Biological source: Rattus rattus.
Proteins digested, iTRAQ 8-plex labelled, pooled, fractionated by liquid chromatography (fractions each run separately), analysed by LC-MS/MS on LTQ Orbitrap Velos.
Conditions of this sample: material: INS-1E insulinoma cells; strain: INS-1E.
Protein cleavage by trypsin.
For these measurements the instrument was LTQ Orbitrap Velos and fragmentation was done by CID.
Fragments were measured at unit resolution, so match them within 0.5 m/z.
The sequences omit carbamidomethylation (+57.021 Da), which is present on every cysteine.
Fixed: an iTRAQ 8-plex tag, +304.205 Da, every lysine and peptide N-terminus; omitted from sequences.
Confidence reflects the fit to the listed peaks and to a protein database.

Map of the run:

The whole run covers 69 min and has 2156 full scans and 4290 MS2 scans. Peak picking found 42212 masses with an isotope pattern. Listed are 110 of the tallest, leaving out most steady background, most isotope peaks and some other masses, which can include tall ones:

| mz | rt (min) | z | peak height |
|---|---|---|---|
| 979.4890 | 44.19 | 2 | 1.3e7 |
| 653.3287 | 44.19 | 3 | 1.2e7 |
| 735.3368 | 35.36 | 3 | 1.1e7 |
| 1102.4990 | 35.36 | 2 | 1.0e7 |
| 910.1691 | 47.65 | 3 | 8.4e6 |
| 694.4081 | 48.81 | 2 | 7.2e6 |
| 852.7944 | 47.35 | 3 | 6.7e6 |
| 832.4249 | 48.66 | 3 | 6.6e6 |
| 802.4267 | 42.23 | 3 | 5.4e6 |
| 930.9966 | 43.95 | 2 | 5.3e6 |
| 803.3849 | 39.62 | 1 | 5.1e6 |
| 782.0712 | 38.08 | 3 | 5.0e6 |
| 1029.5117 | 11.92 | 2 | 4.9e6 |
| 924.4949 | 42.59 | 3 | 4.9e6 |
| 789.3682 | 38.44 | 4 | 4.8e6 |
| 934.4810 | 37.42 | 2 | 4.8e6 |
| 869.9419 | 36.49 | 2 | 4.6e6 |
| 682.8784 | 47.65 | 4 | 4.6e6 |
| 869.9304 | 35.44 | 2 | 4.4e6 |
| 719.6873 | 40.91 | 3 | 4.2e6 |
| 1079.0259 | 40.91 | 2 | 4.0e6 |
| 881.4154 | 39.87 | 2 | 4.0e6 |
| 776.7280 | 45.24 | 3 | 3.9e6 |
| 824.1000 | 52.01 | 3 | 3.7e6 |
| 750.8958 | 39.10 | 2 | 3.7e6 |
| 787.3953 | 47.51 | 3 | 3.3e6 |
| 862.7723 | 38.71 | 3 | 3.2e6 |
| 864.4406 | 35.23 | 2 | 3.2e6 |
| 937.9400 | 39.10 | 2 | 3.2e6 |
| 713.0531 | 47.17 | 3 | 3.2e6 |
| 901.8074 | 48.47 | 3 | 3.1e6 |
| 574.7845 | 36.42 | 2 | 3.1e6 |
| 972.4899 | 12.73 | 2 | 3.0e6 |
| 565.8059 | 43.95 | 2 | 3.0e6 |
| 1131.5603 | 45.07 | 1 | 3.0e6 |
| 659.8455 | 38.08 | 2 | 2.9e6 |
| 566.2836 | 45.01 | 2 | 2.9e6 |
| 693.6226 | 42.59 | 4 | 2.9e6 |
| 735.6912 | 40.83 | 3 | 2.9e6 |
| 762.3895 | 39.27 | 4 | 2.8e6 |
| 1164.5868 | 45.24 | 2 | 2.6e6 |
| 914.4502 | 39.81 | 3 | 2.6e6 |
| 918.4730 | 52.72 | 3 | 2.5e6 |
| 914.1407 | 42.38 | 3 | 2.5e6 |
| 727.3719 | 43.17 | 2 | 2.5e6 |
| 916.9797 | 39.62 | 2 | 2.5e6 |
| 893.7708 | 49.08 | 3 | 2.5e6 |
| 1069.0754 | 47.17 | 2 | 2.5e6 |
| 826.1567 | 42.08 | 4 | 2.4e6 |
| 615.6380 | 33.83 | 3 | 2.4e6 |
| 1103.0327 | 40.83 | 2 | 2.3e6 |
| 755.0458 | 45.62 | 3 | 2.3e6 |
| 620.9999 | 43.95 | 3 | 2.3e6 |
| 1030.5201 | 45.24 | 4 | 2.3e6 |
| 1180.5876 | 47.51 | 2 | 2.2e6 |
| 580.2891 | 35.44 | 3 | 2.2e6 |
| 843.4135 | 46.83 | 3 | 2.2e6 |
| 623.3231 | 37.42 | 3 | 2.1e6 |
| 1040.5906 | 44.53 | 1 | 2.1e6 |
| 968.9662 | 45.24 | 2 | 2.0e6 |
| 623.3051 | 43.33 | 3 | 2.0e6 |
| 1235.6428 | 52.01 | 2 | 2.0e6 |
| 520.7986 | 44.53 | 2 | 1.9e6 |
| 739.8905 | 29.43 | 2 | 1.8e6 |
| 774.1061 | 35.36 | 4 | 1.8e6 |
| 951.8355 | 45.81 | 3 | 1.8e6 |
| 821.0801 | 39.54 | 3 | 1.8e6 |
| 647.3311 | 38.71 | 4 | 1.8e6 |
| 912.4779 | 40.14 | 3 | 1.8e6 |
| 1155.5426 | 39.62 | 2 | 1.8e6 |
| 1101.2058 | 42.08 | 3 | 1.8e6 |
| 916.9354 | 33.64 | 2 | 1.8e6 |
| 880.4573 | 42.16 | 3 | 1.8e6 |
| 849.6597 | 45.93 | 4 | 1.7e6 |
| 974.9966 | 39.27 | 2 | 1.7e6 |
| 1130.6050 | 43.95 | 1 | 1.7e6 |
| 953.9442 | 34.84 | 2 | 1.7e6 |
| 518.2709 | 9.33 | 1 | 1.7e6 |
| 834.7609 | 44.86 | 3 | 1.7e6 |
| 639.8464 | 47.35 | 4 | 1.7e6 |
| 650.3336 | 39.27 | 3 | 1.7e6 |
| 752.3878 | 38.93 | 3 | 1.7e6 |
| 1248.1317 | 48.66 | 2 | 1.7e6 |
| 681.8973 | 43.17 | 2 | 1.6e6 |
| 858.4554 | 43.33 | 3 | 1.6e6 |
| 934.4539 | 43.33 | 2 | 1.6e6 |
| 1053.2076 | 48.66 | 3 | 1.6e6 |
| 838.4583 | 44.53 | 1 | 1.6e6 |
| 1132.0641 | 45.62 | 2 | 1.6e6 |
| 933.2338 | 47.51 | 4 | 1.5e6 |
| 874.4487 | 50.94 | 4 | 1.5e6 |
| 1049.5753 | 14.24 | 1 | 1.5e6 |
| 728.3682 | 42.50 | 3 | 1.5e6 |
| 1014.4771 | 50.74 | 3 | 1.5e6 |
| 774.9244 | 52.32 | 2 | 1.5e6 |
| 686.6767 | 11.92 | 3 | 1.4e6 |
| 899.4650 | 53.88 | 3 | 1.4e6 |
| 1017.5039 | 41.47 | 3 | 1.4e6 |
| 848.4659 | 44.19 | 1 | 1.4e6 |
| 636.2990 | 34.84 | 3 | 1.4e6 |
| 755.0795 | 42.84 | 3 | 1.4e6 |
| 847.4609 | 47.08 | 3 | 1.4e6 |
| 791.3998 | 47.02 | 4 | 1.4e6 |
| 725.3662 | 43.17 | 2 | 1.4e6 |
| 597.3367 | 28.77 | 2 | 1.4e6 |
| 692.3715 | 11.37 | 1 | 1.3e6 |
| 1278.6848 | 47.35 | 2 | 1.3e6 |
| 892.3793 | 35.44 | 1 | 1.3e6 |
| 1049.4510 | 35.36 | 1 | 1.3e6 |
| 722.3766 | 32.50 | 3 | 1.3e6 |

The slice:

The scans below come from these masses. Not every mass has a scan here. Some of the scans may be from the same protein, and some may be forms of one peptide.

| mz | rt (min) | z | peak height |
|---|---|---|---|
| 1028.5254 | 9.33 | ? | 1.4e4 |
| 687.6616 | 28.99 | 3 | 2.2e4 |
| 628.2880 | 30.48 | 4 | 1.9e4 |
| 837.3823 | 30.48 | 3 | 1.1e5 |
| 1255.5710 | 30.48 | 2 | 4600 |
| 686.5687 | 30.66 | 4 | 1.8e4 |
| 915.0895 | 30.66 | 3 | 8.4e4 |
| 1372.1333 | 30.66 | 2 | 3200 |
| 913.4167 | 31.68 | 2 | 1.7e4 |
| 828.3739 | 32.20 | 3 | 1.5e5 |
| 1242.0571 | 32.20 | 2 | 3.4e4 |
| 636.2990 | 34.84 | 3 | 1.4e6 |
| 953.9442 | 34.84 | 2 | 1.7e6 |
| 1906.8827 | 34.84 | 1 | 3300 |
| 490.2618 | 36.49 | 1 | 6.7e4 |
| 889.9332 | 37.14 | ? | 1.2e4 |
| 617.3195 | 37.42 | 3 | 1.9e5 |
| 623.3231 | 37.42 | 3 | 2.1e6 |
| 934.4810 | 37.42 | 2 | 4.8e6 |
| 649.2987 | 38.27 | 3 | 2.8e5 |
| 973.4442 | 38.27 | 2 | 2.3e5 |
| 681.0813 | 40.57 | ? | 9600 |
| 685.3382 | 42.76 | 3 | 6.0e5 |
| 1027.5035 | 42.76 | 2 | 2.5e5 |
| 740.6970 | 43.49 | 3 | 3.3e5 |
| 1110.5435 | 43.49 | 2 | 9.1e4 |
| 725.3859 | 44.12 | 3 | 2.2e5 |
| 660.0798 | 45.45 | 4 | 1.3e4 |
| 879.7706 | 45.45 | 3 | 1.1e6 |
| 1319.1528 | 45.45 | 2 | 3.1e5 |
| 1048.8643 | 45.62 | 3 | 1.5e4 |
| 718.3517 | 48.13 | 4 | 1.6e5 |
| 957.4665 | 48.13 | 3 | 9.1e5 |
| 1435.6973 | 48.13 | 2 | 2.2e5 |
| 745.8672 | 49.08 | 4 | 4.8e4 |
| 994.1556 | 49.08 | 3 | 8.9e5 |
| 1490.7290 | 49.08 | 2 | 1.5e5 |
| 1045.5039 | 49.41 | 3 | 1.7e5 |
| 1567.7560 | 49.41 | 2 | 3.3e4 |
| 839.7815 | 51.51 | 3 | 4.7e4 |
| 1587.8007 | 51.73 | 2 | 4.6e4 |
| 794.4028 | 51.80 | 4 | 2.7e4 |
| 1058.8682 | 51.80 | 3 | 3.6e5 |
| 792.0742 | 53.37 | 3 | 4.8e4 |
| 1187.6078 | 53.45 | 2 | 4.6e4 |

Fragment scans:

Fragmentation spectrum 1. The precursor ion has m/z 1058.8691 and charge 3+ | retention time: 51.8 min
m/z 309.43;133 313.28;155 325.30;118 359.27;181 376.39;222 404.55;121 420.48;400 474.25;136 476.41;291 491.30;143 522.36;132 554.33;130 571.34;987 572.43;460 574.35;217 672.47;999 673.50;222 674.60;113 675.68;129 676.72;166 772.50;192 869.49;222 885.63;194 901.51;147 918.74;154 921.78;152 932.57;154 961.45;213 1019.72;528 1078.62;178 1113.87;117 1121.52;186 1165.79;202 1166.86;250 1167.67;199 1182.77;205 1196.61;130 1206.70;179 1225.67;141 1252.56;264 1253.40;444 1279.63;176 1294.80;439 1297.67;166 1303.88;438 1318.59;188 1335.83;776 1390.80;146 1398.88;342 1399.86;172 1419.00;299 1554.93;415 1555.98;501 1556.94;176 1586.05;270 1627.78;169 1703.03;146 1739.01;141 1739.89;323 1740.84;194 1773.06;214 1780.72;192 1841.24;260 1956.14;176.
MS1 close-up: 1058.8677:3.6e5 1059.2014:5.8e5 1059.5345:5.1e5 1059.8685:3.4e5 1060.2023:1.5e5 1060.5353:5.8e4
Peak annotations: 359.27 = y_3 +LAR, 571.34 = y_5 +PD, 672.47 = y_6 +T, 918.74 = y_8 +FV, 1165.79 = y_10 +SC, 1335.83 = y_12 +GL, 420.48 = b_1 +D, 1019.72 = b_7, 1182.77 = b_8 +Y, 1297.67 = b_9 +D, 1398.88 = b_10 +T, 1554.93 = b_12 +GV, 1739.01 = b_14 +AL, 1252.56 = b_21(2+), 1703.03 = y_16-17, 1078.62 = y_9 or y_20(2+), 572.43 = y_5 iso1, 673.50 = y_6 iso1, 1399.86 = b_10 iso1, 1555.98 = b_12 iso1
Proposed peptide: DLSSPSQYDTGVALTGLSCFVTPDLAR - 99%

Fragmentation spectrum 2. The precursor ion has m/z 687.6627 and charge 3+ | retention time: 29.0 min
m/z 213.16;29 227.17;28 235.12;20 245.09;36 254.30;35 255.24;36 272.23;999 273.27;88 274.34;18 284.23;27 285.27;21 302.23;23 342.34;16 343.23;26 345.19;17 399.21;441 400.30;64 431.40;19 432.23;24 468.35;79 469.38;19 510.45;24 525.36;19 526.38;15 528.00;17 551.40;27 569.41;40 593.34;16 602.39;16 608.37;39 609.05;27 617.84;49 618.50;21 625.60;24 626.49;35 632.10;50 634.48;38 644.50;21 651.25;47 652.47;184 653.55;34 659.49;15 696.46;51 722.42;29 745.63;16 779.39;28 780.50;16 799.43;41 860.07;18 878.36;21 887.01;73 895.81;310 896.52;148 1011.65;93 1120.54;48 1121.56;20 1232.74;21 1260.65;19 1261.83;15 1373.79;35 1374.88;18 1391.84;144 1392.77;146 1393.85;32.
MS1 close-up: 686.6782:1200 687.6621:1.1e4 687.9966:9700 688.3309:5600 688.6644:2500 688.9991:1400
Peak annotations: 272.23 = y_2 +PR, 799.43 = y_7, 896.52 = y_8 +P, 468.35 = b_1 +Y, 569.41 = b_2 +T, 652.47 = b_3 +T[Dehydrated], 632.10 = b_9(2+), 1391.84 = b_10 +E, 895.81 = b_14(2+), 254.30 = y_2-18, 255.24 = y_2-17, 1392.77 = y_13-17, 551.40 = b_2-18, 634.48 = b_3-18, 1373.79 = b_10-18, 469.38 = b_1 iso1, 653.55 = b_3 iso1, 1374.88 = b_10-18 iso1, 1393.85 = y_13-17 iso1
Proposed peptide: YTT[Dehydrated]PEDATPEPGEDPR - 65%; YT[Dehydrated]TPEDATPEPGEDPR - 10%; YTTPEDAT[Dehydrated]PEPGEDPR - 5%
The site of the modification is ambiguous.

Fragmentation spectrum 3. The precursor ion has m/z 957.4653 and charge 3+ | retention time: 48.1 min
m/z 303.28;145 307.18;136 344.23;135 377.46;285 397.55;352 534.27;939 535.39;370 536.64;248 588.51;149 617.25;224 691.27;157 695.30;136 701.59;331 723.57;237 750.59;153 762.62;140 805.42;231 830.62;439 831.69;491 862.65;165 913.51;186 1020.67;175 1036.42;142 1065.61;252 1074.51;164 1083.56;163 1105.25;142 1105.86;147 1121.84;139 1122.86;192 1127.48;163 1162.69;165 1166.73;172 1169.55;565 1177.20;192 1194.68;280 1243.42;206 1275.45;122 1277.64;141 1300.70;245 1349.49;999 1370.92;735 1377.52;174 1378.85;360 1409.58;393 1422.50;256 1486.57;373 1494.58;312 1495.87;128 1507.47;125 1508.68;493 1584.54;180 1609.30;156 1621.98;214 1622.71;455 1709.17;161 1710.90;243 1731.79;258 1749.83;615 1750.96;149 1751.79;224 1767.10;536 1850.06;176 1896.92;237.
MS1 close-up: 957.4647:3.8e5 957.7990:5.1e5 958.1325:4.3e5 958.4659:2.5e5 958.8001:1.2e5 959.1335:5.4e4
Peak annotations: 534.27 = y_4, 762.62 = y_6 +EV, 1105.86 = y_9 +EDV, 1162.69 = y_10 +G, 1378.85 = y_12 +ES, 588.51 = b_3 +ALV, 701.59 = b_4 +L, 830.62 = b_5 +E, 1621.98 = b_11, 1169.55 = b_18(2+), 535.39 = y_4 iso1
Proposed peptide: ALVLELCCNDESGEDVEVPYVR - 90%

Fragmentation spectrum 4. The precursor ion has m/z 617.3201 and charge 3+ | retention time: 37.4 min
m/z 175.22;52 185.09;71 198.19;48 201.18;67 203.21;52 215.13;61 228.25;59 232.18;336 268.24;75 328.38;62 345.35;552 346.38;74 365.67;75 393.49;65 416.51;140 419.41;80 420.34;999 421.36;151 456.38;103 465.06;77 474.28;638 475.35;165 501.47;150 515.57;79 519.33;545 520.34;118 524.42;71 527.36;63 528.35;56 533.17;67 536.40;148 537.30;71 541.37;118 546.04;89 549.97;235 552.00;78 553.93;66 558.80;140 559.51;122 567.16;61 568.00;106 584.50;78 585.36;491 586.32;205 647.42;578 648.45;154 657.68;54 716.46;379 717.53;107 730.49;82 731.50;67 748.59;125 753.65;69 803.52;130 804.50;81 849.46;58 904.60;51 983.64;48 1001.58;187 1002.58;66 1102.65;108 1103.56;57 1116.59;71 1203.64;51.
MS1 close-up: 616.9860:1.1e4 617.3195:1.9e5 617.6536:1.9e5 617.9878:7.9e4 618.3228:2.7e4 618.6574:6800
Peak annotations: -
Proposed peptide: not identified

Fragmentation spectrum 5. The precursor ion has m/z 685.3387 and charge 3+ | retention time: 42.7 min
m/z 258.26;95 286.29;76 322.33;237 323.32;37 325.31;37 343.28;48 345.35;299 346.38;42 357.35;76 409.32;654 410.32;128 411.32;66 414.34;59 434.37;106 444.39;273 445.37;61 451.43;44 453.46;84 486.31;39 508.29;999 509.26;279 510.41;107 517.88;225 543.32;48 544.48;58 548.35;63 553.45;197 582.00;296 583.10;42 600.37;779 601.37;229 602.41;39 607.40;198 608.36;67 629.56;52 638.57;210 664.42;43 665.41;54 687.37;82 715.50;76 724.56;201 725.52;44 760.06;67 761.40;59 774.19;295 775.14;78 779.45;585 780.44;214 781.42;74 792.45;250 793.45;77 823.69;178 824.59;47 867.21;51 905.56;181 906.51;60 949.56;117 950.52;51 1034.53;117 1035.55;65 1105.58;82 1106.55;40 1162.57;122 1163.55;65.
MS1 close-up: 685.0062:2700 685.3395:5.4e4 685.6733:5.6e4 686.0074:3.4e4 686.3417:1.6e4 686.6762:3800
Peak annotations: 322.33 = y_2 +M[Oxidation]R, 409.32 = y_3 +S, 508.29 = y_4 +V, 607.40 = y_5 +V, 664.42 = y_6 +G, 779.45 = y_7 +D, 949.56 = y_9 +GI, 434.37 = b_1 +E, 548.35 = b_2 +N, 792.45 = b_4 +DE, 905.56 = b_5 +I, 453.46 = b_5(2+), 1034.53 = b_6 +E, 517.88 = b_6(2+), 1105.58 = b_7 +A, 553.45 = b_7(2+), 1162.57 = b_8 +G, 582.00 = b_8(2+), 638.57 = b_9(2+) +I, 724.56 = b_11(2+) +DG, 774.19 = b_12(2+) +V, 823.69 = b_13(2+) +V, 867.21 = b_14(2+) +S, 761.40 = y_7-18, 715.50 = b_11-18(2+), 410.32 = y_3 iso1, 509.26 = y_4 iso1, 608.36 = y_5 iso1, 780.44 = y_7 iso1, 793.45 = b_4 iso1, 906.51 = b_5 iso1, 950.52 = y_9 iso1, 1035.55 = b_6 iso1, 1106.55 = b_7 iso1, 1163.55 = b_8 iso1
Proposed peptide: ENDEIEAGIDGVVSM[Oxidation]R - 99%

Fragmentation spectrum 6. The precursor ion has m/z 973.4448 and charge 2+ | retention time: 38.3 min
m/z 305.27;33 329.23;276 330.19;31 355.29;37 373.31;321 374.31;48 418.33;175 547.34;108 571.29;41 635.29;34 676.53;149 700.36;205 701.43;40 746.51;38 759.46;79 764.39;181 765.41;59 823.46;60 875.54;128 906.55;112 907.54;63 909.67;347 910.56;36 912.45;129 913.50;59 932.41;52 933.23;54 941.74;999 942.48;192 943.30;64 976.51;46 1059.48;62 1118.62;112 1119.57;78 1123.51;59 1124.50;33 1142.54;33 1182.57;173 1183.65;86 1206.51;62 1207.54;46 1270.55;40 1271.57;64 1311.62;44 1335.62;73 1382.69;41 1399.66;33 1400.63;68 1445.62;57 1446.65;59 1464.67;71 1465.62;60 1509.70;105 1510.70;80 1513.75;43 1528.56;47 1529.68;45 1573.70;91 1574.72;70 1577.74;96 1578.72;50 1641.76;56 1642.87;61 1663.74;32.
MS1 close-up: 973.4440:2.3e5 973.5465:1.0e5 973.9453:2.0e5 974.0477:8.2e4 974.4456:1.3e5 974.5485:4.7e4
Peak annotations: 373.31 = y_3 +TPR, 635.29 = y_5 +M[Oxidation]D, 764.39 = y_6 +E, 976.51 = y_8 +PD, 1123.51 = y_9 +F, 1270.55 = y_10 +M[Oxidation], 1399.66 = y_11 +E, 700.36 = y_11(2+), 1528.56 = y_12 +E, 418.33 = b_1 +L, 547.34 = b_2 +E, 676.53 = b_3 +E, 823.46 = b_4 +M[Oxidation], 1182.57 = b_7 +FPD, 1311.62 = b_8 +E, 1573.70 = b_10 +M[Oxidation]D, 355.29 = y_3-18, 942.48 = a_5, 374.31 = y_3 iso1, 765.41 = y_6 iso1, 1124.50 = y_9 iso1, 1183.65 = b_7 iso1, 1529.68 = y_12 iso1, 1574.72 = b_10 iso1
Proposed peptide: LEEM[Oxidation]FPDEM[Oxidation]DTPR - 99%

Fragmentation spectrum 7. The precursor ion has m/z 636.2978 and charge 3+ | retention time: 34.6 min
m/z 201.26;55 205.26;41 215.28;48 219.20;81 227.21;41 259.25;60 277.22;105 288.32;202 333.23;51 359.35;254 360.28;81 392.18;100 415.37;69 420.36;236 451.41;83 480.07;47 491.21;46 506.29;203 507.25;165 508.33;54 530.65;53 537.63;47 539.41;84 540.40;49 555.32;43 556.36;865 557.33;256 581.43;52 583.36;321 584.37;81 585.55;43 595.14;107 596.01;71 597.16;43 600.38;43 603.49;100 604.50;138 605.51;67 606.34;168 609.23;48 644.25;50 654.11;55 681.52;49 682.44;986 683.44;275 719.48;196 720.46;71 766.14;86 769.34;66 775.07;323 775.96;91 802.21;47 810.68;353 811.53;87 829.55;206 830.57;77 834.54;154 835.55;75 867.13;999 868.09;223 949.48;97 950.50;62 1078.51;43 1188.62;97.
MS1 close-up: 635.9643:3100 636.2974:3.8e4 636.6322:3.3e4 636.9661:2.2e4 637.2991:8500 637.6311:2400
Peak annotations: 288.32 = y_2 +IR, 359.35 = y_3 +A, 506.29 = y_4 +M[Oxidation], 719.48 = y_6 +VN, 834.54 = y_7 +D, 949.48 = y_8 +D, 1078.51 = y_9 +E, 420.36 = b_1 +D, 583.36 = b_2 +Y, 682.44 = b_3 +V, 829.55 = b_4 +M[Oxidation], 1188.62 = b_7 +EDD, 595.14 = b_7(2+), 775.07 = b_10(2+) +VNM[Oxidation], 810.68 = b_11(2+) +A, 867.13 = b_12(2+) +I, 603.49 = y_5-17, 604.50 = y_10-18(2+), 766.14 = b_10-18(2+), 555.32 = a_2, 584.37 = b_2 iso1, 683.44 = b_3 iso1, 720.46 = y_6 iso1, 830.57 = b_4 iso1, 835.55 = y_7 iso1, 950.50 = y_8 iso1
Proposed peptide: DYVM[Oxidation]EDDVNM[Oxidation]AIR - 99%

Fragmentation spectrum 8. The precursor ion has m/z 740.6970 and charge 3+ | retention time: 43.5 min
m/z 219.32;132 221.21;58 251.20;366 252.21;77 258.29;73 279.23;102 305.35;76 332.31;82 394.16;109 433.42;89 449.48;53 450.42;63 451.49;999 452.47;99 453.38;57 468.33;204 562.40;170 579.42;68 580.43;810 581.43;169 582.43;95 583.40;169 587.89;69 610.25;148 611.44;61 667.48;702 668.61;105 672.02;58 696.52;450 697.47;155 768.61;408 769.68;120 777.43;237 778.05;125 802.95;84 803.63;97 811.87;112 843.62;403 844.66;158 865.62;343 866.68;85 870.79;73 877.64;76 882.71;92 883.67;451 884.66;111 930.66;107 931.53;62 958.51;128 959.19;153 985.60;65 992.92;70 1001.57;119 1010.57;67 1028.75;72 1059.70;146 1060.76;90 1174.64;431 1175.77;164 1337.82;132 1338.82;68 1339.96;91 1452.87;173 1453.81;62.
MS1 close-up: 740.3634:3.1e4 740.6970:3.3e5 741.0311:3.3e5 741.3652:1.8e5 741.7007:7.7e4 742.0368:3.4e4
Peak annotations: 451.49 = y_1 +K, 580.43 = y_2 +E, 667.48 = y_3 +S, 768.61 = y_4 +T, 883.67 = y_5 +D, 468.33 = b_1 +Y, 583.40 = b_2 +D, 696.52 = b_3 +L, 843.62 = b_4 +F, 930.66 = b_5 +S, 1059.70 = b_6 +E, 1174.64 = b_7 +D, 587.89 = b_7(2+), 1337.82 = b_8 +Y, 1452.87 = b_9 +D, 777.43 = b_10(2+) +T, 433.42 = y_1-18, 865.62 = y_5-18, 1028.75 = y_6-18, 452.47 = y_1 iso1, 668.61 = y_3 iso1, 697.47 = b_3 iso1, 769.68 = y_4 iso1, 844.66 = b_4 iso1, 866.68 = y_5-18 iso1, 884.66 = y_5 iso1, 931.53 = b_5 iso1, 1060.76 = b_6 iso1, 1175.77 = b_7 iso1, 1338.82 = b_8 iso1, 1453.81 = b_9 iso1
Proposed peptide: YDLFSEDYDTSEK - 99%

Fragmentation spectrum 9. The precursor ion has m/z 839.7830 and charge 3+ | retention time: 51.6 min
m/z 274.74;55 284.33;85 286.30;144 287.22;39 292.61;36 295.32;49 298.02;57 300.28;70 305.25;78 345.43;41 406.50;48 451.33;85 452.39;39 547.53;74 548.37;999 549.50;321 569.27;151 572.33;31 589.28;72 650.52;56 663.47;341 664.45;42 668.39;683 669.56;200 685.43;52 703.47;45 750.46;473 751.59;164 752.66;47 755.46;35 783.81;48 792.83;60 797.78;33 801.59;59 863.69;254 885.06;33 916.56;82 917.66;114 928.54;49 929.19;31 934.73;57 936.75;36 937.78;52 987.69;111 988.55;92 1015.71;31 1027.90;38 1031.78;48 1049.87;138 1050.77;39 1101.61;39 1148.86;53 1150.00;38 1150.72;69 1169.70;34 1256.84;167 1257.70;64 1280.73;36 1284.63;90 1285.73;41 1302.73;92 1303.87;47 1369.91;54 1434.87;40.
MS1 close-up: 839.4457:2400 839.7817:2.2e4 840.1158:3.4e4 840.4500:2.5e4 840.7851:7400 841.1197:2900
Peak annotations: 451.33 = y_1 +K, 548.37 = y_2 +P, 274.74 = y_2(2+), 663.47 = y_3 +D, 750.46 = y_4 +S, 863.69 = y_5 +L, 569.27 = b_2 +TY, 668.39 = b_3 +V, 685.43 = b_10(2+), 916.56 = y_6-18 or y_15-18(2+), 549.50 = y_2 iso1, 664.45 = y_3 iso1, 669.56 = b_3 iso1, 751.59 = y_4 iso1
Proposed peptide: TYVPDGFGDIVDALSDPK - 99%

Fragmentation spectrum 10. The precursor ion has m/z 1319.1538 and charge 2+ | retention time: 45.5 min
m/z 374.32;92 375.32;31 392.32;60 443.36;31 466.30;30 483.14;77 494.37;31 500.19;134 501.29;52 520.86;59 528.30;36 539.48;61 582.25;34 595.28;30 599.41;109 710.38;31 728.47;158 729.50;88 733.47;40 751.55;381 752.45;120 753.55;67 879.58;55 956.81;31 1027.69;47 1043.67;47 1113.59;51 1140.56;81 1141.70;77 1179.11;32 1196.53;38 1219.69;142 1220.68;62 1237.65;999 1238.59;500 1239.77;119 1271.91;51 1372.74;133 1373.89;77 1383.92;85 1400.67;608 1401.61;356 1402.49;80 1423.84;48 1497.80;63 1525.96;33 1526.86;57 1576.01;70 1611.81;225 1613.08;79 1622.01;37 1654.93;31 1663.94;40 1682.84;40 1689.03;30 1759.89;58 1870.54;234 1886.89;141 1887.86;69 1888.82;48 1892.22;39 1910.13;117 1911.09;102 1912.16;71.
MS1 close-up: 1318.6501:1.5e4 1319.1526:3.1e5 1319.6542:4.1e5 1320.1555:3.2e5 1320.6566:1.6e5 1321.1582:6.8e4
Peak annotations: 500.19 = y_4, 599.41 = y_5 +V, 728.47 = y_6 +E, 1043.67 = y_9 +SLD, 1140.56 = y_10 +P, 1237.65 = y_11 +P, 1423.84 = y_13 +GE, 1611.81 = y_15 +ST, 1886.89 = y_17 +QF, 392.32 = b_1 +S, 751.55 = b_4 +FPD, 879.58 = b_5 +Q, 1113.59 = b_7 +FS, 1400.67 = b_10 +TGE, 1497.80 = b_11 +P, 582.25 = y_5-17, 710.38 = y_6-18, 1219.69 = y_11-18, 733.47 = b_4-18, 1196.53 = b_8-18, 1663.94 = b_13-18, 1372.74 = a_10, 501.29 = y_4 iso1, 729.50 = y_6 iso1, 752.45 = b_4 iso1, 1238.59 = y_11 iso1, 1401.61 = b_10 iso1, 1887.86 = y_17 iso1
Proposed peptide: SFPDQFSTGEPPSLDEVPEVR - 99%

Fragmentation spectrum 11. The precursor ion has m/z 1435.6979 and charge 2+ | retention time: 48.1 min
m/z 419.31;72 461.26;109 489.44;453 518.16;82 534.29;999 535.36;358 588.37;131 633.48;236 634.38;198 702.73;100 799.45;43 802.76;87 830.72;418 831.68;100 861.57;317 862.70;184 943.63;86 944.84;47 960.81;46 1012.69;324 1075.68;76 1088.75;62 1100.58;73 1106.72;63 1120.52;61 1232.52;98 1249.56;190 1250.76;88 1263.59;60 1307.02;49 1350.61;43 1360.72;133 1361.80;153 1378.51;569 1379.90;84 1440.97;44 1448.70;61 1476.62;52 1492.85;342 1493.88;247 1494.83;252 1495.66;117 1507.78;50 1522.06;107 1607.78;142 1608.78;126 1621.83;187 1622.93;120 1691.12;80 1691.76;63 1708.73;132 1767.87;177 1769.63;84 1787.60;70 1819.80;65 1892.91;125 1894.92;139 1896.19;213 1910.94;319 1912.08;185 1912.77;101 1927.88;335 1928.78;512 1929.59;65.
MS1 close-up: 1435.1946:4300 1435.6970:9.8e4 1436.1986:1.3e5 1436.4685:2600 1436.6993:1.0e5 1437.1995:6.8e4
The same neutral mass as scan 3, at another charge and at about the same time. Shared peaks include scan 3's b_3, b_5, b_11 and y_4.
Peak annotations: 534.29 = y_4, 633.48 = y_5 +V, 861.57 = y_7 +VE, 1249.56 = y_11, 1607.78 = y_14 +NDE, 1767.87 = y_15 +C, 1927.88 = y_16 +C, 489.44 = b_2 +AL, 588.37 = b_3 +V, 830.72 = b_5 +LE, 943.63 = b_6 +L, 1492.85 = b_10, 1621.83 = b_11 +E, 1894.92 = b_14 +SGE, 419.31 = y_3-18, 1088.75 = y_9-17, 1361.80 = y_12-17, 1476.62 = y_13-17, 1691.76 = b_12-17, 802.76 = a_5, 1075.68 = a_7, 1360.72 = b_9-17 or y_12-18, 535.36 = y_4 iso1, 831.68 = b_5 iso1, 862.70 = y_7 iso1, 1250.76 = y_11 iso1, 1608.78 = y_14 iso1, 1622.93 = b_11 iso1
Proposed peptide: ALVLELCCNDESGEDVEVPYVR - 99%

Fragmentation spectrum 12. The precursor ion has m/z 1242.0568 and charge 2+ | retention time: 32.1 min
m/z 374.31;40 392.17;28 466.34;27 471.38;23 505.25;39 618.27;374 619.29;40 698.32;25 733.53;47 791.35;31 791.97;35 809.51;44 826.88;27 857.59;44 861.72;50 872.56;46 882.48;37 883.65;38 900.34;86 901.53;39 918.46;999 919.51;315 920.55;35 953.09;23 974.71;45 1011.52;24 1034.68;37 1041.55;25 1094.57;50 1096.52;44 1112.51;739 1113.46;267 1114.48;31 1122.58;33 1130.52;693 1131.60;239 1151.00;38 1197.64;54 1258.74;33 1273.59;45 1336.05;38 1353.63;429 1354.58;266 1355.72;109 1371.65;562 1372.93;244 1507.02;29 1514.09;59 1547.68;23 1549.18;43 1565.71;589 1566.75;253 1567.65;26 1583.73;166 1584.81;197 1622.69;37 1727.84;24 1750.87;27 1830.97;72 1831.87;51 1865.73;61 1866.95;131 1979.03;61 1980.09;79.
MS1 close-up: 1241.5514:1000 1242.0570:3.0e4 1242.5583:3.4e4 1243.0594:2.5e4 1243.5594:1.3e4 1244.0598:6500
Peak annotations: 505.25 = y_5, 618.27 = y_6 +L, 733.53 = y_7 +D, 918.46 = y_9 +GQ, 1130.52 = y_11 +PN[Deamidated], 1371.65 = y_13 +LQ, 1583.73 = y_15 +PD, 392.17 = b_1 +S, 900.34 = b_5, 1112.51 = b_7 +PD, 1353.63 = b_9 +LQ, 1565.71 = b_11 +PN[Deamidated], 1622.69 = b_12 +G, 1750.87 = b_13 +Q, 1865.73 = b_14 +D, 1979.03 = b_15 +L, 882.48 = b_5-18, 1094.57 = b_7-18, 1547.68 = b_11-18, 1197.64 = a_8, 619.29 = y_6 iso1, 901.53 = b_5 iso1, 919.51 = y_9 iso1, 1131.60 = y_11 iso1, 1354.58 = b_9 iso1, 1584.81 = y_15 iso1, 1980.09 = b_15 iso1
Proposed peptide: STCSCPDLQPN[Deamidated]GQDLGESGR - 99%

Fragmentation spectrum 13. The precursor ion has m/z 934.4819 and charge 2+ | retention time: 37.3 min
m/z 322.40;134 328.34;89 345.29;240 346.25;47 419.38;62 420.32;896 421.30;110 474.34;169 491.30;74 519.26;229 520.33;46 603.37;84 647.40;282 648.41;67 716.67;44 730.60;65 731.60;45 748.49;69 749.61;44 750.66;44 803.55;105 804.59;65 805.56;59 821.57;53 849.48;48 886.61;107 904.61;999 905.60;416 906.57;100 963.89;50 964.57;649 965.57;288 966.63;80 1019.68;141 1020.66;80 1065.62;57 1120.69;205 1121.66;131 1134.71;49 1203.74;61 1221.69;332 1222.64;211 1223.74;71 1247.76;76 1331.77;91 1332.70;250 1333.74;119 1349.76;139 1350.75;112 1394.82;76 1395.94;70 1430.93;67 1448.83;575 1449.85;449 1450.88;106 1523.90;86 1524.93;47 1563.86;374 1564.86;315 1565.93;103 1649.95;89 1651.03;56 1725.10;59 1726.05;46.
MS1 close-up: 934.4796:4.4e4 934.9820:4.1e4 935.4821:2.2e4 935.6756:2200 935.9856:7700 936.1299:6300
Peak annotations: 345.29 = y_3 +LGR, 474.34 = y_4 +E, 603.37 = y_5 +E, 803.55 = y_7 +SI, 904.61 = y_8 +T, 1019.68 = y_9 +D, 1120.69 = y_10 +T, 1221.69 = y_11 +T, 1349.76 = y_12 +Q, 1448.83 = y_13 +V, 420.32 = b_1 +D, 519.26 = b_2 +V, 647.40 = b_3 +Q, 748.49 = b_4 +T, 849.48 = b_5 +T, 964.57 = b_6 +D, 1065.62 = b_7 +T, 1394.82 = b_10 +SIE, 1523.90 = b_11 +E, 328.34 = y_3-17, 886.61 = y_8-18, 1203.74 = y_11-18, 1331.77 = y_12-18, 1332.70 = y_12-17, 1430.93 = y_13-18, 730.60 = b_4-18, 1134.71 = b_8-18, 1247.76 = b_9-18, 491.30 = a_2, 821.57 = a_5, 421.30 = b_1 iso1, 520.33 = b_2 iso1, 648.41 = b_3 iso1, 804.59 = y_7 iso1, 905.60 = y_8 iso1, 965.57 = b_6 iso1, 1020.66 = y_9 iso1, 1121.66 = y_10 iso1, 1222.64 = y_11 iso1, 1333.74 = y_12-17 iso1, 1350.75 = y_12 iso1, 1395.94 = b_10 iso1, 1449.85 = y_13 iso1, 1524.93 = b_11 iso1
Proposed peptide: DVQTTDTSIEELGR - 99%

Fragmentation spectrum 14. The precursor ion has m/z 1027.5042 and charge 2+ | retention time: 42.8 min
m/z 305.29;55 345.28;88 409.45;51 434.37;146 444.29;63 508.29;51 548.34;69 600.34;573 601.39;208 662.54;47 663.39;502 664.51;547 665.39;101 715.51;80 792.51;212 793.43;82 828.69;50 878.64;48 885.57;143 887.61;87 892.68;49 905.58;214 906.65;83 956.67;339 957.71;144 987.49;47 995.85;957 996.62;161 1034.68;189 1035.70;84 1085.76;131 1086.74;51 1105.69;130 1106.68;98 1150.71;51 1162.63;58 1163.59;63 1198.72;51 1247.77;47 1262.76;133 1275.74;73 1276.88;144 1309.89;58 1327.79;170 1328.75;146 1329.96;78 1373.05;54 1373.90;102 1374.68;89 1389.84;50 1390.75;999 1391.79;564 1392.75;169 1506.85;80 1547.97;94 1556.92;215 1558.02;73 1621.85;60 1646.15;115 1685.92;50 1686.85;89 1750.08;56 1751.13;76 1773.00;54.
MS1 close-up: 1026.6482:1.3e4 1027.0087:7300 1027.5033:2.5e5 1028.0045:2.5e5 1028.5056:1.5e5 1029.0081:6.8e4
The same neutral mass as scan 5, in a different charge state and at about the same time. Recurring here: scan 5's b_4, b_5, b_6, b_7, b_8, y_3, y_4 and y_6.
Peak annotations: 409.45 = y_3 +SM[Oxidation]R, 508.29 = y_4 +V, 664.51 = y_6 +GV, 892.68 = y_8 +ID, 1262.76 = y_12, 1391.79 = y_13 +E, 1506.85 = y_14 +D, 434.37 = b_1 +E, 548.34 = b_2 +N, 663.39 = b_3 +D, 792.51 = b_4 +E, 905.58 = b_5 +I, 1034.68 = b_6 +E, 1105.69 = b_7 +A, 1162.63 = b_8 +G, 1275.74 = b_9 +I, 1390.75 = b_10 +D, 305.29 = y_2-17, 887.61 = b_5-18, 1247.77 = a_9, 665.39 = y_6 iso1, 793.43 = b_4 iso1, 906.65 = b_5 iso1, 1035.70 = b_6 iso1, 1106.68 = b_7 iso1, 1392.75 = y_13 iso1
Proposed peptide: ENDEIEAGIDGVVSM[Oxidation]R - 99%

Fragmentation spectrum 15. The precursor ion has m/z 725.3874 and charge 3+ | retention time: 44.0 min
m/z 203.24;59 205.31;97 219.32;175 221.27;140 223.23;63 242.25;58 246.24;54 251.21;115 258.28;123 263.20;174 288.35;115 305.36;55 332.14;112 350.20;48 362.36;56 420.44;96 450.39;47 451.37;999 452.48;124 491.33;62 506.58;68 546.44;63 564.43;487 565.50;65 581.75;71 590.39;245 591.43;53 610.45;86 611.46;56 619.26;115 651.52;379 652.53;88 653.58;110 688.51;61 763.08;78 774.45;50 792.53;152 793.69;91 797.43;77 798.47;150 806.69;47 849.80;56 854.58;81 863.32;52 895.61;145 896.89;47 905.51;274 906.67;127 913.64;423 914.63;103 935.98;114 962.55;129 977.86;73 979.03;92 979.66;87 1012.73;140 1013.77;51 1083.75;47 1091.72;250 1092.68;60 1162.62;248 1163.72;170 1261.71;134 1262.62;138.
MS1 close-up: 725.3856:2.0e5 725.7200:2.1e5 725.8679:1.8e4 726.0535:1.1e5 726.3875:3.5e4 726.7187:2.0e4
Peak annotations: 451.37 = y_1 +K, 564.43 = y_2 +I, 651.52 = y_3 +S, 798.47 = y_4 +M[Oxidation], 913.64 = y_5 +D, 1012.73 = y_6 +V, 1083.75 = y_7 +A, 491.33 = b_2 +DA, 590.39 = b_3 +V, 792.53 = b_5 +DS, 905.51 = b_6 +L, 962.55 = b_7 +G, 1091.72 = b_8 +E, 1162.62 = b_9 +A, 581.75 = b_9(2+), 1261.71 = b_10 +V, 895.61 = y_5-18, 774.45 = b_5-18, 452.48 = y_1 iso1, 565.50 = y_2 iso1, 591.43 = b_3 iso1, 652.53 = y_3 iso1, 793.69 = b_5 iso1, 906.67 = b_6 iso1, 914.63 = y_5 iso1, 1013.77 = y_6 iso1, 1092.68 = b_8 iso1, 1163.72 = b_9 iso1
Proposed peptide: DAVDSLGEAVDM[Oxidation]SIK - 99%

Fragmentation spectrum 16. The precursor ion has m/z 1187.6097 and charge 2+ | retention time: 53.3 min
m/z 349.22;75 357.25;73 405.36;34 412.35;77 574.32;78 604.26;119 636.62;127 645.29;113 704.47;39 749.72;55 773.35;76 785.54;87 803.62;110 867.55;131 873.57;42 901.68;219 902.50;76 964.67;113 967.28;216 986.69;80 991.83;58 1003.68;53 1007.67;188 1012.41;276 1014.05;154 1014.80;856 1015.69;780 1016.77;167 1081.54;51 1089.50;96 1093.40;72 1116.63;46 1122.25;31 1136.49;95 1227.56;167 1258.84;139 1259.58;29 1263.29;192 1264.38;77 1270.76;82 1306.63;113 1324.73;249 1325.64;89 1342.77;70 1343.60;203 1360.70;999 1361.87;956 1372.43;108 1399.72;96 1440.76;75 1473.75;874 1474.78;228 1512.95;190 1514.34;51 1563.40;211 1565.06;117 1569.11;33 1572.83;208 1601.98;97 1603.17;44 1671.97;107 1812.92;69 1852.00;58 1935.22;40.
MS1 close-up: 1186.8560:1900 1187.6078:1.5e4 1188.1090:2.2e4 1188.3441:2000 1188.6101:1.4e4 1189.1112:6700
Peak annotations: 349.22 = y_3 +SQD, 773.35 = y_7, 1116.63 = y_10 +LTE, 1360.70 = y_12 +PF, 1473.75 = y_13 +I, 1572.83 = y_14 +V, 901.68 = b_6, 1014.80 = b_7 +I, 1258.84 = b_9 +PF, 1601.98 = b_12 +LTE, 1852.00 = b_14 +SY, 1342.77 = y_12-18, 1343.60 = y_12-17, 785.54 = b_5-17, 873.57 = a_6, 986.69 = a_7, 1671.97 = y_15 or b_13-17, 1361.87 = y_12 iso1, 1474.78 = y_13 iso1, 1603.17 = b_12 iso1
Proposed peptide: GNVQVVIPFLTESYSSSQD - 99%

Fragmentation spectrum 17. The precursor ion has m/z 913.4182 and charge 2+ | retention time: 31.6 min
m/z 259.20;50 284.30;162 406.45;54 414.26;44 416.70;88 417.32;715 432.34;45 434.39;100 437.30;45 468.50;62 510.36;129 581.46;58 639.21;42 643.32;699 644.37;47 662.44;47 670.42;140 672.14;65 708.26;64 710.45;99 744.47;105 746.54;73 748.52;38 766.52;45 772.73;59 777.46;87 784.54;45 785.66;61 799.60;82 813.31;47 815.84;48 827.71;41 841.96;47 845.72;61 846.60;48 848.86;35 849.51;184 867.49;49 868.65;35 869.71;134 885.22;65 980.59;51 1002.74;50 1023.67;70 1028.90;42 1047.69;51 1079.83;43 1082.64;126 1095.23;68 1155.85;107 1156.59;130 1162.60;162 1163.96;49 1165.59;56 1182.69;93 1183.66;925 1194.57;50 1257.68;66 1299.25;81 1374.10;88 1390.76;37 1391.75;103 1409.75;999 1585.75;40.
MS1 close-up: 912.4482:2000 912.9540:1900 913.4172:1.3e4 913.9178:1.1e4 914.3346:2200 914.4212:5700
Peak annotations: 417.32 = y_4, 643.32 = y_6 +PE, 744.47 = y_7 +T, 1156.59 = y_11, 1257.68 = y_12 +T, 670.42 = b_3 +YTT, 1082.64 = b_7, 1183.66 = b_8 +T, 1409.75 = b_10 +PE, 1165.59 = b_8-18, 1391.75 = b_10-18, 644.37 = y_6 iso1
Proposed peptide: YTTPEDATPEPGED - 99%

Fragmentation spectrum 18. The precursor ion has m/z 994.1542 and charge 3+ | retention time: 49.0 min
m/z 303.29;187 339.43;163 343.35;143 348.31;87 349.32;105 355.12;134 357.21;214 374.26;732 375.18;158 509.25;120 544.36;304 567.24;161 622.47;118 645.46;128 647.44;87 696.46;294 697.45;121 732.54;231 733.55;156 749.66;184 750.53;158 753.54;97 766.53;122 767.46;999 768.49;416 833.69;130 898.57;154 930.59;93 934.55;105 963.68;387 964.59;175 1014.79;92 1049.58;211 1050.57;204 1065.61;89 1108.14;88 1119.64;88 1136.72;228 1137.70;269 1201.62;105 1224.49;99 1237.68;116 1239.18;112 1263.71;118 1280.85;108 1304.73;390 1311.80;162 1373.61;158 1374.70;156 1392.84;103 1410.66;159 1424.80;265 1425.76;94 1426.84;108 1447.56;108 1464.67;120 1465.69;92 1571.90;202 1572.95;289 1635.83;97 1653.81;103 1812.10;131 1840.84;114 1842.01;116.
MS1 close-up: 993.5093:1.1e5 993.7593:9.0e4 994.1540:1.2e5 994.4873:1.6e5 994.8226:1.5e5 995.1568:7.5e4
Peak annotations: 303.29 = y_2 +QR, 374.26 = y_3 +A, 544.36 = y_5 +GL, 645.46 = y_6 +T, 732.54 = y_7 +S, 934.55 = y_9 +TT, 1049.58 = y_10 +D, 1136.72 = y_11 +S, 1237.68 = y_12 +T, 567.24 = b_2 +FD, 767.46 = b_4 +SI, 963.68 = b_6 +PV, 1311.80 = b_9 +CTS, 1424.80 = b_10 +L, 1571.90 = b_11 +F, 1119.64 = y_11-17, 696.46 = y_14-18(2+), 1065.61 = b_17-18(2+), 375.18 = y_3 iso1, 768.49 = b_4 iso1, 964.59 = b_6 iso1, 1425.76 = b_10 iso1
Proposed peptide: FDSIPVCTSLFGDTSDTTSTGLAQR - 99%

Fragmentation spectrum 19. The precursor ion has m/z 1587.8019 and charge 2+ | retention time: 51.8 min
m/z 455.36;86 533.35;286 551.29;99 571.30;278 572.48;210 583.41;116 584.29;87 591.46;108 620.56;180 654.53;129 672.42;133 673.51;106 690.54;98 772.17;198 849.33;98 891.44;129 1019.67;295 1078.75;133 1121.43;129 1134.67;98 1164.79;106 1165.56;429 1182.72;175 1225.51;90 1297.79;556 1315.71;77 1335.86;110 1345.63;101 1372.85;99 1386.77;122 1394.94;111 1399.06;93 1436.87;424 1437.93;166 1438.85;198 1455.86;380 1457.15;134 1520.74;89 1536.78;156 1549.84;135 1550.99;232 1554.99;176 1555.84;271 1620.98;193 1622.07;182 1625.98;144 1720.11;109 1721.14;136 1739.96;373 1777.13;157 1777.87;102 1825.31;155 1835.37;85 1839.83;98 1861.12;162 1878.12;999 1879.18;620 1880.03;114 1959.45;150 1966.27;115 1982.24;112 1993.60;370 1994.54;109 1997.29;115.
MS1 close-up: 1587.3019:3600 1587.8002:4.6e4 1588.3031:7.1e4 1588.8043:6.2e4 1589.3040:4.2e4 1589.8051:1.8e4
Same neutral mass as scan 1, in a different charge state and at about the same time. Recurring here: that scan's b_7, b_8, b_9, b_12, y_6, y_10 and y_12.
Peak annotations: 672.42 = y_6, 1078.75 = y_9 +CFV, 1165.56 = y_10 +S, 1335.86 = y_12 +GL, 1436.87 = y_13 +T, 1549.84 = y_14 +L, 1620.98 = y_15 +A, 1720.11 = y_16 +V, 1777.13 = y_17 +G, 1878.12 = y_18 +T, 533.35 = b_2 +DL, 620.56 = b_3 +S, 1019.67 = b_7, 1182.72 = b_8 +Y, 1297.79 = b_9 +D, 1455.86 = b_11 +TG, 1554.99 = b_12 +V, 1625.98 = b_13 +A, 654.53 = y_6-18, 1861.12 = y_18-17, 690.54 = b_4-17, 1164.79 = b_8-18, 1438.85 = b_11-17, 1536.78 = b_12-18, 1437.93 = y_13 iso1, 1622.07 = y_15 iso1, 1879.18 = y_18 iso1
Proposed peptide: DLSSPSQYDTGVALTGLSCFVTPDLAR - 99%

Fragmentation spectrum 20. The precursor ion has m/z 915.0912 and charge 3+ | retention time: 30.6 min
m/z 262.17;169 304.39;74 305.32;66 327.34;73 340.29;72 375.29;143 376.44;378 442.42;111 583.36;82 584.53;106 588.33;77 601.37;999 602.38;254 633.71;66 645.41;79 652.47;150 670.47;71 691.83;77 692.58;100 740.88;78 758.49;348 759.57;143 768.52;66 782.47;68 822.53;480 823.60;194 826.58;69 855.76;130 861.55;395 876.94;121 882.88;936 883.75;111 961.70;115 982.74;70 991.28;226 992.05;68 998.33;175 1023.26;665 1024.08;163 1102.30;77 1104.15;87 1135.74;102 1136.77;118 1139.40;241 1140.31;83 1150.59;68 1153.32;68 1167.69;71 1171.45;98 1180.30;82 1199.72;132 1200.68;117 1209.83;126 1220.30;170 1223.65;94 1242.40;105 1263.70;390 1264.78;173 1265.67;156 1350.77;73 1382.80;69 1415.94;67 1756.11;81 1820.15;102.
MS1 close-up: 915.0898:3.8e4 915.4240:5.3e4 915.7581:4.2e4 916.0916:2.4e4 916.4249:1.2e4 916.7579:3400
Peak annotations: 262.17 = y_2 +SR, 375.29 = y_3 +L, 601.37 = y_5 +PE, 768.52 = y_6 +S[Phospho], 633.71 = y_10(2+), 740.88 = y_12(2+) +SQ, 961.70 = y_16(2+), 376.44 = b_1 +A, 652.47 = b_3 +M[Oxidation]E, 822.53 = b_5 +GI, 1263.70 = b_9, 1350.77 = b_10 +S, 583.36 = y_5-18, 670.47 = y_6-98, 826.58 = y_7-98, 1150.59 = y_9-18, 1167.69 = y_10-98, 584.53 = y_10-98(2+), 1382.80 = y_12-98, 691.83 = y_12-98(2+), 1102.30 = y_19-18(2+), 1135.74 = y_20-98(2+), 1023.26 = b_16-98(2+), 882.88 = precursor-98(3+), 602.38 = y_5 iso1, 823.60 = b_5 iso1, 1264.78 = b_9 iso1
Proposed peptide: AM[Oxidation]EGIPTQDSQPEDRS[Phospho]PELSR - 95%

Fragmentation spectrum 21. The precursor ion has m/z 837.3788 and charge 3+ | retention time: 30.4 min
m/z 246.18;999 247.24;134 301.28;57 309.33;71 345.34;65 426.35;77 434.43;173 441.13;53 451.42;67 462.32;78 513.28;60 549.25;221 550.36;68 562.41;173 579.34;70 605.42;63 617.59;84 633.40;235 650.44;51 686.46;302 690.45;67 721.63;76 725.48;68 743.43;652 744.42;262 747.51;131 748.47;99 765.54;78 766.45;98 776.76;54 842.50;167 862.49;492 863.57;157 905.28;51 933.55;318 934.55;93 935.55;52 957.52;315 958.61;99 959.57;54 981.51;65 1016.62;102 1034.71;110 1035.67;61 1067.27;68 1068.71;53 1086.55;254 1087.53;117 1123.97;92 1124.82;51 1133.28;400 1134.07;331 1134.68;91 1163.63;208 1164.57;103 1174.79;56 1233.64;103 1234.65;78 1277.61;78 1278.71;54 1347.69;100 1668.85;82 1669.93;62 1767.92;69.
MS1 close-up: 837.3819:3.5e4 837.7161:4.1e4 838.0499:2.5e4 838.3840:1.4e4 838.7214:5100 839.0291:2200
Peak annotations: 246.18 = y_2 +AR, 462.32 = y_4 +TD, 549.25 = y_5 +S, 686.46 = y_6 +H, 743.43 = y_7 +G, 842.50 = y_8 +V, 957.52 = y_9 +D, 1086.55 = y_10 +E, 1233.64 = y_11 +F, 617.59 = y_11(2+), 1347.69 = y_12 +N, 650.44 = y_19(3+), 434.43 = b_1 +E, 562.41 = b_2 +Q, 633.40 = b_3 +A, 690.45 = b_4 +G, 747.51 = b_5 +G, 862.49 = b_6 +D, 933.55 = b_7 +A, 1034.71 = b_8 +T, 1163.63 = b_9 +E, 1277.61 = b_10 +N, 1668.85 = b_13 +FED, 1767.92 = b_14 +V, 981.51 = b_16(2+) +GH, 1133.28 = b_19(2+) +STD, 725.48 = y_7-18, 605.42 = a_3, 550.36 = y_5 iso1, 744.42 = y_7 iso1, 863.57 = b_6 iso1, 934.55 = b_7 iso1, 958.61 = y_9 iso1, 1035.67 = b_8 iso1, 1087.53 = y_10 iso1, 1164.57 = b_9 iso1, 1234.65 = y_11 iso1, 1278.71 = b_10 iso1, 1669.93 = b_13 iso1
Proposed peptide: EQAGGDATENFEDVGHSTDAR - 99%

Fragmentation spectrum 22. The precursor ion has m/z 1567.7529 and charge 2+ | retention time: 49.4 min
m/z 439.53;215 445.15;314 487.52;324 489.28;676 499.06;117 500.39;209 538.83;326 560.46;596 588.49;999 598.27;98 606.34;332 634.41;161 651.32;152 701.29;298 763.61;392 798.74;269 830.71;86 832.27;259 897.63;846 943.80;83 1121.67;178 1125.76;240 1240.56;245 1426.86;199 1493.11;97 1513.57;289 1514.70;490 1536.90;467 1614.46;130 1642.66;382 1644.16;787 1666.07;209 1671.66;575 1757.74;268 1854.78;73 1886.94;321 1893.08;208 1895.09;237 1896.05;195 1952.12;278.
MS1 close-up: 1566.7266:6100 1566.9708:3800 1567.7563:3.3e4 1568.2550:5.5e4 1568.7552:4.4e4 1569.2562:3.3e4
Relative to scan 11, the neutral mass is about 264.11 Da heavier. Recurring here: that scan's b_2, b_3, b_5, b_6 and b_14. Moved by the same mass: that scan's y_5 to 897.63 (y_7 here), y_7 to 1125.76 (y_9 here), y_11 to 1513.57 (y_13 here).
Peak annotations: 701.29 = y_5, 897.63 = y_7 +VP, 1125.76 = y_9 +VE, 1240.56 = y_10 +D, 1513.57 = y_13 +SGE, 1642.66 = y_14 +E, 1757.74 = y_15 +D, 489.28 = b_2 +AL, 588.49 = b_3 +V, 830.71 = b_5 +LE, 943.80 = b_6 +L, 1895.09 = b_14, 1854.78 = y_16-17, 560.46 = a_3, 1426.86 = y_12 or b_22(2+), 1896.05 = b_14 iso1
Proposed peptide: ALVLELCCNDESGEDVEVPYVRYT - 99%

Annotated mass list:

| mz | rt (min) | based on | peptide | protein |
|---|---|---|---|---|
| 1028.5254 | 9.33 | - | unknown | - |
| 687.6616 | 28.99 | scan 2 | YTT[Dehydrated]PEDATPEPGEDPR (uncertain) | Gnas, if the peptide is right |
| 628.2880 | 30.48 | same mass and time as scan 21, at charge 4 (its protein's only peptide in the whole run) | EQAGGDATENFEDVGHSTDAR | Cyb5a (rests on one peptide) |
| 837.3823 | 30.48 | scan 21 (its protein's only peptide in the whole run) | EQAGGDATENFEDVGHSTDAR | Cyb5a (rests on one peptide) |
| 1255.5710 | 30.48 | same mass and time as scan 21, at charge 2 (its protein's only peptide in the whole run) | EQAGGDATENFEDVGHSTDAR | Cyb5a (rests on one peptide) |
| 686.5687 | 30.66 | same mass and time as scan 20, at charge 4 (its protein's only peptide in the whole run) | AM[Oxidation]EGIPTQDSQPEDRS[Phospho]PELSR | Trafd1 (rests on one peptide) |
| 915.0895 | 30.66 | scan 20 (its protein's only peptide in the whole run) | AM[Oxidation]EGIPTQDSQPEDRS[Phospho]PELSR | Trafd1 (rests on one peptide) |
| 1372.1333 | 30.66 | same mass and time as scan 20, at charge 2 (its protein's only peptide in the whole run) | AM[Oxidation]EGIPTQDSQPEDRS[Phospho]PELSR | Trafd1 (rests on one peptide) |
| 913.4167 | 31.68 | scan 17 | YTTPEDATPEPGED | Gnas |
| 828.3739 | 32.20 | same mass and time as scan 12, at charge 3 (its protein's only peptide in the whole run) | STCSCPDLQPN[Deamidated]GQDLGESGR | Nrdc (rests on one peptide) |
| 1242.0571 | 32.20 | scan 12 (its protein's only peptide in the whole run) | STCSCPDLQPN[Deamidated]GQDLGESGR | Nrdc (rests on one peptide) |
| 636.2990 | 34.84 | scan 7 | DYVM[Oxidation]EDDVNM[Oxidation]AIR | Mcm2 |
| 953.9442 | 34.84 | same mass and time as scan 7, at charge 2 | DYVM[Oxidation]EDDVNM[Oxidation]AIR | Mcm2 |
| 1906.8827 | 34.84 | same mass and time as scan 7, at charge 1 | DYVM[Oxidation]EDDVNM[Oxidation]AIR | Mcm2 |
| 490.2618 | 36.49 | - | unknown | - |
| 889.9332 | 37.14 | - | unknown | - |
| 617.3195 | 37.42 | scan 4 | unknown | - |
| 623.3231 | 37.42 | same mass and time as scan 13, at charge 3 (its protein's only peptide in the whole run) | DVQTTDTSIEELGR | Stoml2 (rests on one peptide) |
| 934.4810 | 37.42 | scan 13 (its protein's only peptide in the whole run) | DVQTTDTSIEELGR | Stoml2 (rests on one peptide) |
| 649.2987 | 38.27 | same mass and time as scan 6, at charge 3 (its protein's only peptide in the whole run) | LEEM[Oxidation]FPDEM[Oxidation]DTPR | Tsr1 (rests on one peptide) |
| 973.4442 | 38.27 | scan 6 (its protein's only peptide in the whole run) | LEEM[Oxidation]FPDEM[Oxidation]DTPR | Tsr1 (rests on one peptide) |
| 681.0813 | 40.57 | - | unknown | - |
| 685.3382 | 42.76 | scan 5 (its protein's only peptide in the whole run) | ENDEIEAGIDGVVSM[Oxidation]R | Fahd1 (rests on one peptide) |
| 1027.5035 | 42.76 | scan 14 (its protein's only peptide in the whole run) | ENDEIEAGIDGVVSM[Oxidation]R | Fahd1 (rests on one peptide) |
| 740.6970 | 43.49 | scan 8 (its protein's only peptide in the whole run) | YDLFSEDYDTSEK | Synj1 (rests on one peptide) |
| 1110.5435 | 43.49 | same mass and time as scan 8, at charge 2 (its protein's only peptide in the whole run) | YDLFSEDYDTSEK | Synj1 (rests on one peptide) |
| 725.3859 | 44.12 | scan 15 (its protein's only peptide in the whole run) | DAVDSLGEAVDM[Oxidation]SIK | Borcs6 (rests on one peptide) |
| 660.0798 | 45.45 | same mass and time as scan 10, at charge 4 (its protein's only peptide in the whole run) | SFPDQFSTGEPPSLDEVPEVR | Cpd (rests on one peptide) |
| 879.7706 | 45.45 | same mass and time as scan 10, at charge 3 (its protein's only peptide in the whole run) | SFPDQFSTGEPPSLDEVPEVR | Cpd (rests on one peptide) |
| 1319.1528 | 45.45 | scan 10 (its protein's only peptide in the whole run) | SFPDQFSTGEPPSLDEVPEVR | Cpd (rests on one peptide) |
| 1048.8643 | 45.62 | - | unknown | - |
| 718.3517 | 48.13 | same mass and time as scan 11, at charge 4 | ALVLELCCNDESGEDVEVPYVR | Uba1 |
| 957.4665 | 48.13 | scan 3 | ALVLELCCNDESGEDVEVPYVR | Uba1 |
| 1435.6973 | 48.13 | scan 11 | ALVLELCCNDESGEDVEVPYVR | Uba1 |
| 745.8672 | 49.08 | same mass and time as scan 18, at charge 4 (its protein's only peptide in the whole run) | FDSIPVCTSLFGDTSDTTSTGLAQR | Psmg4 (rests on one peptide) |
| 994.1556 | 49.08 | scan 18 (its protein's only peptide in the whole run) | FDSIPVCTSLFGDTSDTTSTGLAQR | Psmg4 (rests on one peptide) |
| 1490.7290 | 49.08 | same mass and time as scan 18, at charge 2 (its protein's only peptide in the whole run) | FDSIPVCTSLFGDTSDTTSTGLAQR | Psmg4 (rests on one peptide) |
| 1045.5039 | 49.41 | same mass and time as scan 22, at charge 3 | ALVLELCCNDESGEDVEVPYVRYT | Uba1 |
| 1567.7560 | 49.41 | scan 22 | ALVLELCCNDESGEDVEVPYVRYT | Uba1 |
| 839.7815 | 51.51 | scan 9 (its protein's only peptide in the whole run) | TYVPDGFGDIVDALSDPK | Plcb4 (rests on one peptide) |
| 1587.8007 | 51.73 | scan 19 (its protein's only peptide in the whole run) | DLSSPSQYDTGVALTGLSCFVTPDLAR | Ap3d1 (rests on one peptide) |
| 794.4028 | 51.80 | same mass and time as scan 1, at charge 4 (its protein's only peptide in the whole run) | DLSSPSQYDTGVALTGLSCFVTPDLAR | Ap3d1 (rests on one peptide) |
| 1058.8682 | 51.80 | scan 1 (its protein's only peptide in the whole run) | DLSSPSQYDTGVALTGLSCFVTPDLAR | Ap3d1 (rests on one peptide) |
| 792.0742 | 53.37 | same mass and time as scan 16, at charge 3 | GNVQVVIPFLTESYSSSQD | Uba1 |
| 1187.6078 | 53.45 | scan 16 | GNVQVVIPFLTESYSSSQD | Uba1 |

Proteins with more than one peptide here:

- Scans 3, 11, 16 and 22: 3 peptides of Ubiquitin-like modifier-activating enzyme 1 (Uba1, Q5U300, Rattus norvegicus). These scans cover residues 605-623 and 1033-1056 of its 1058 residues.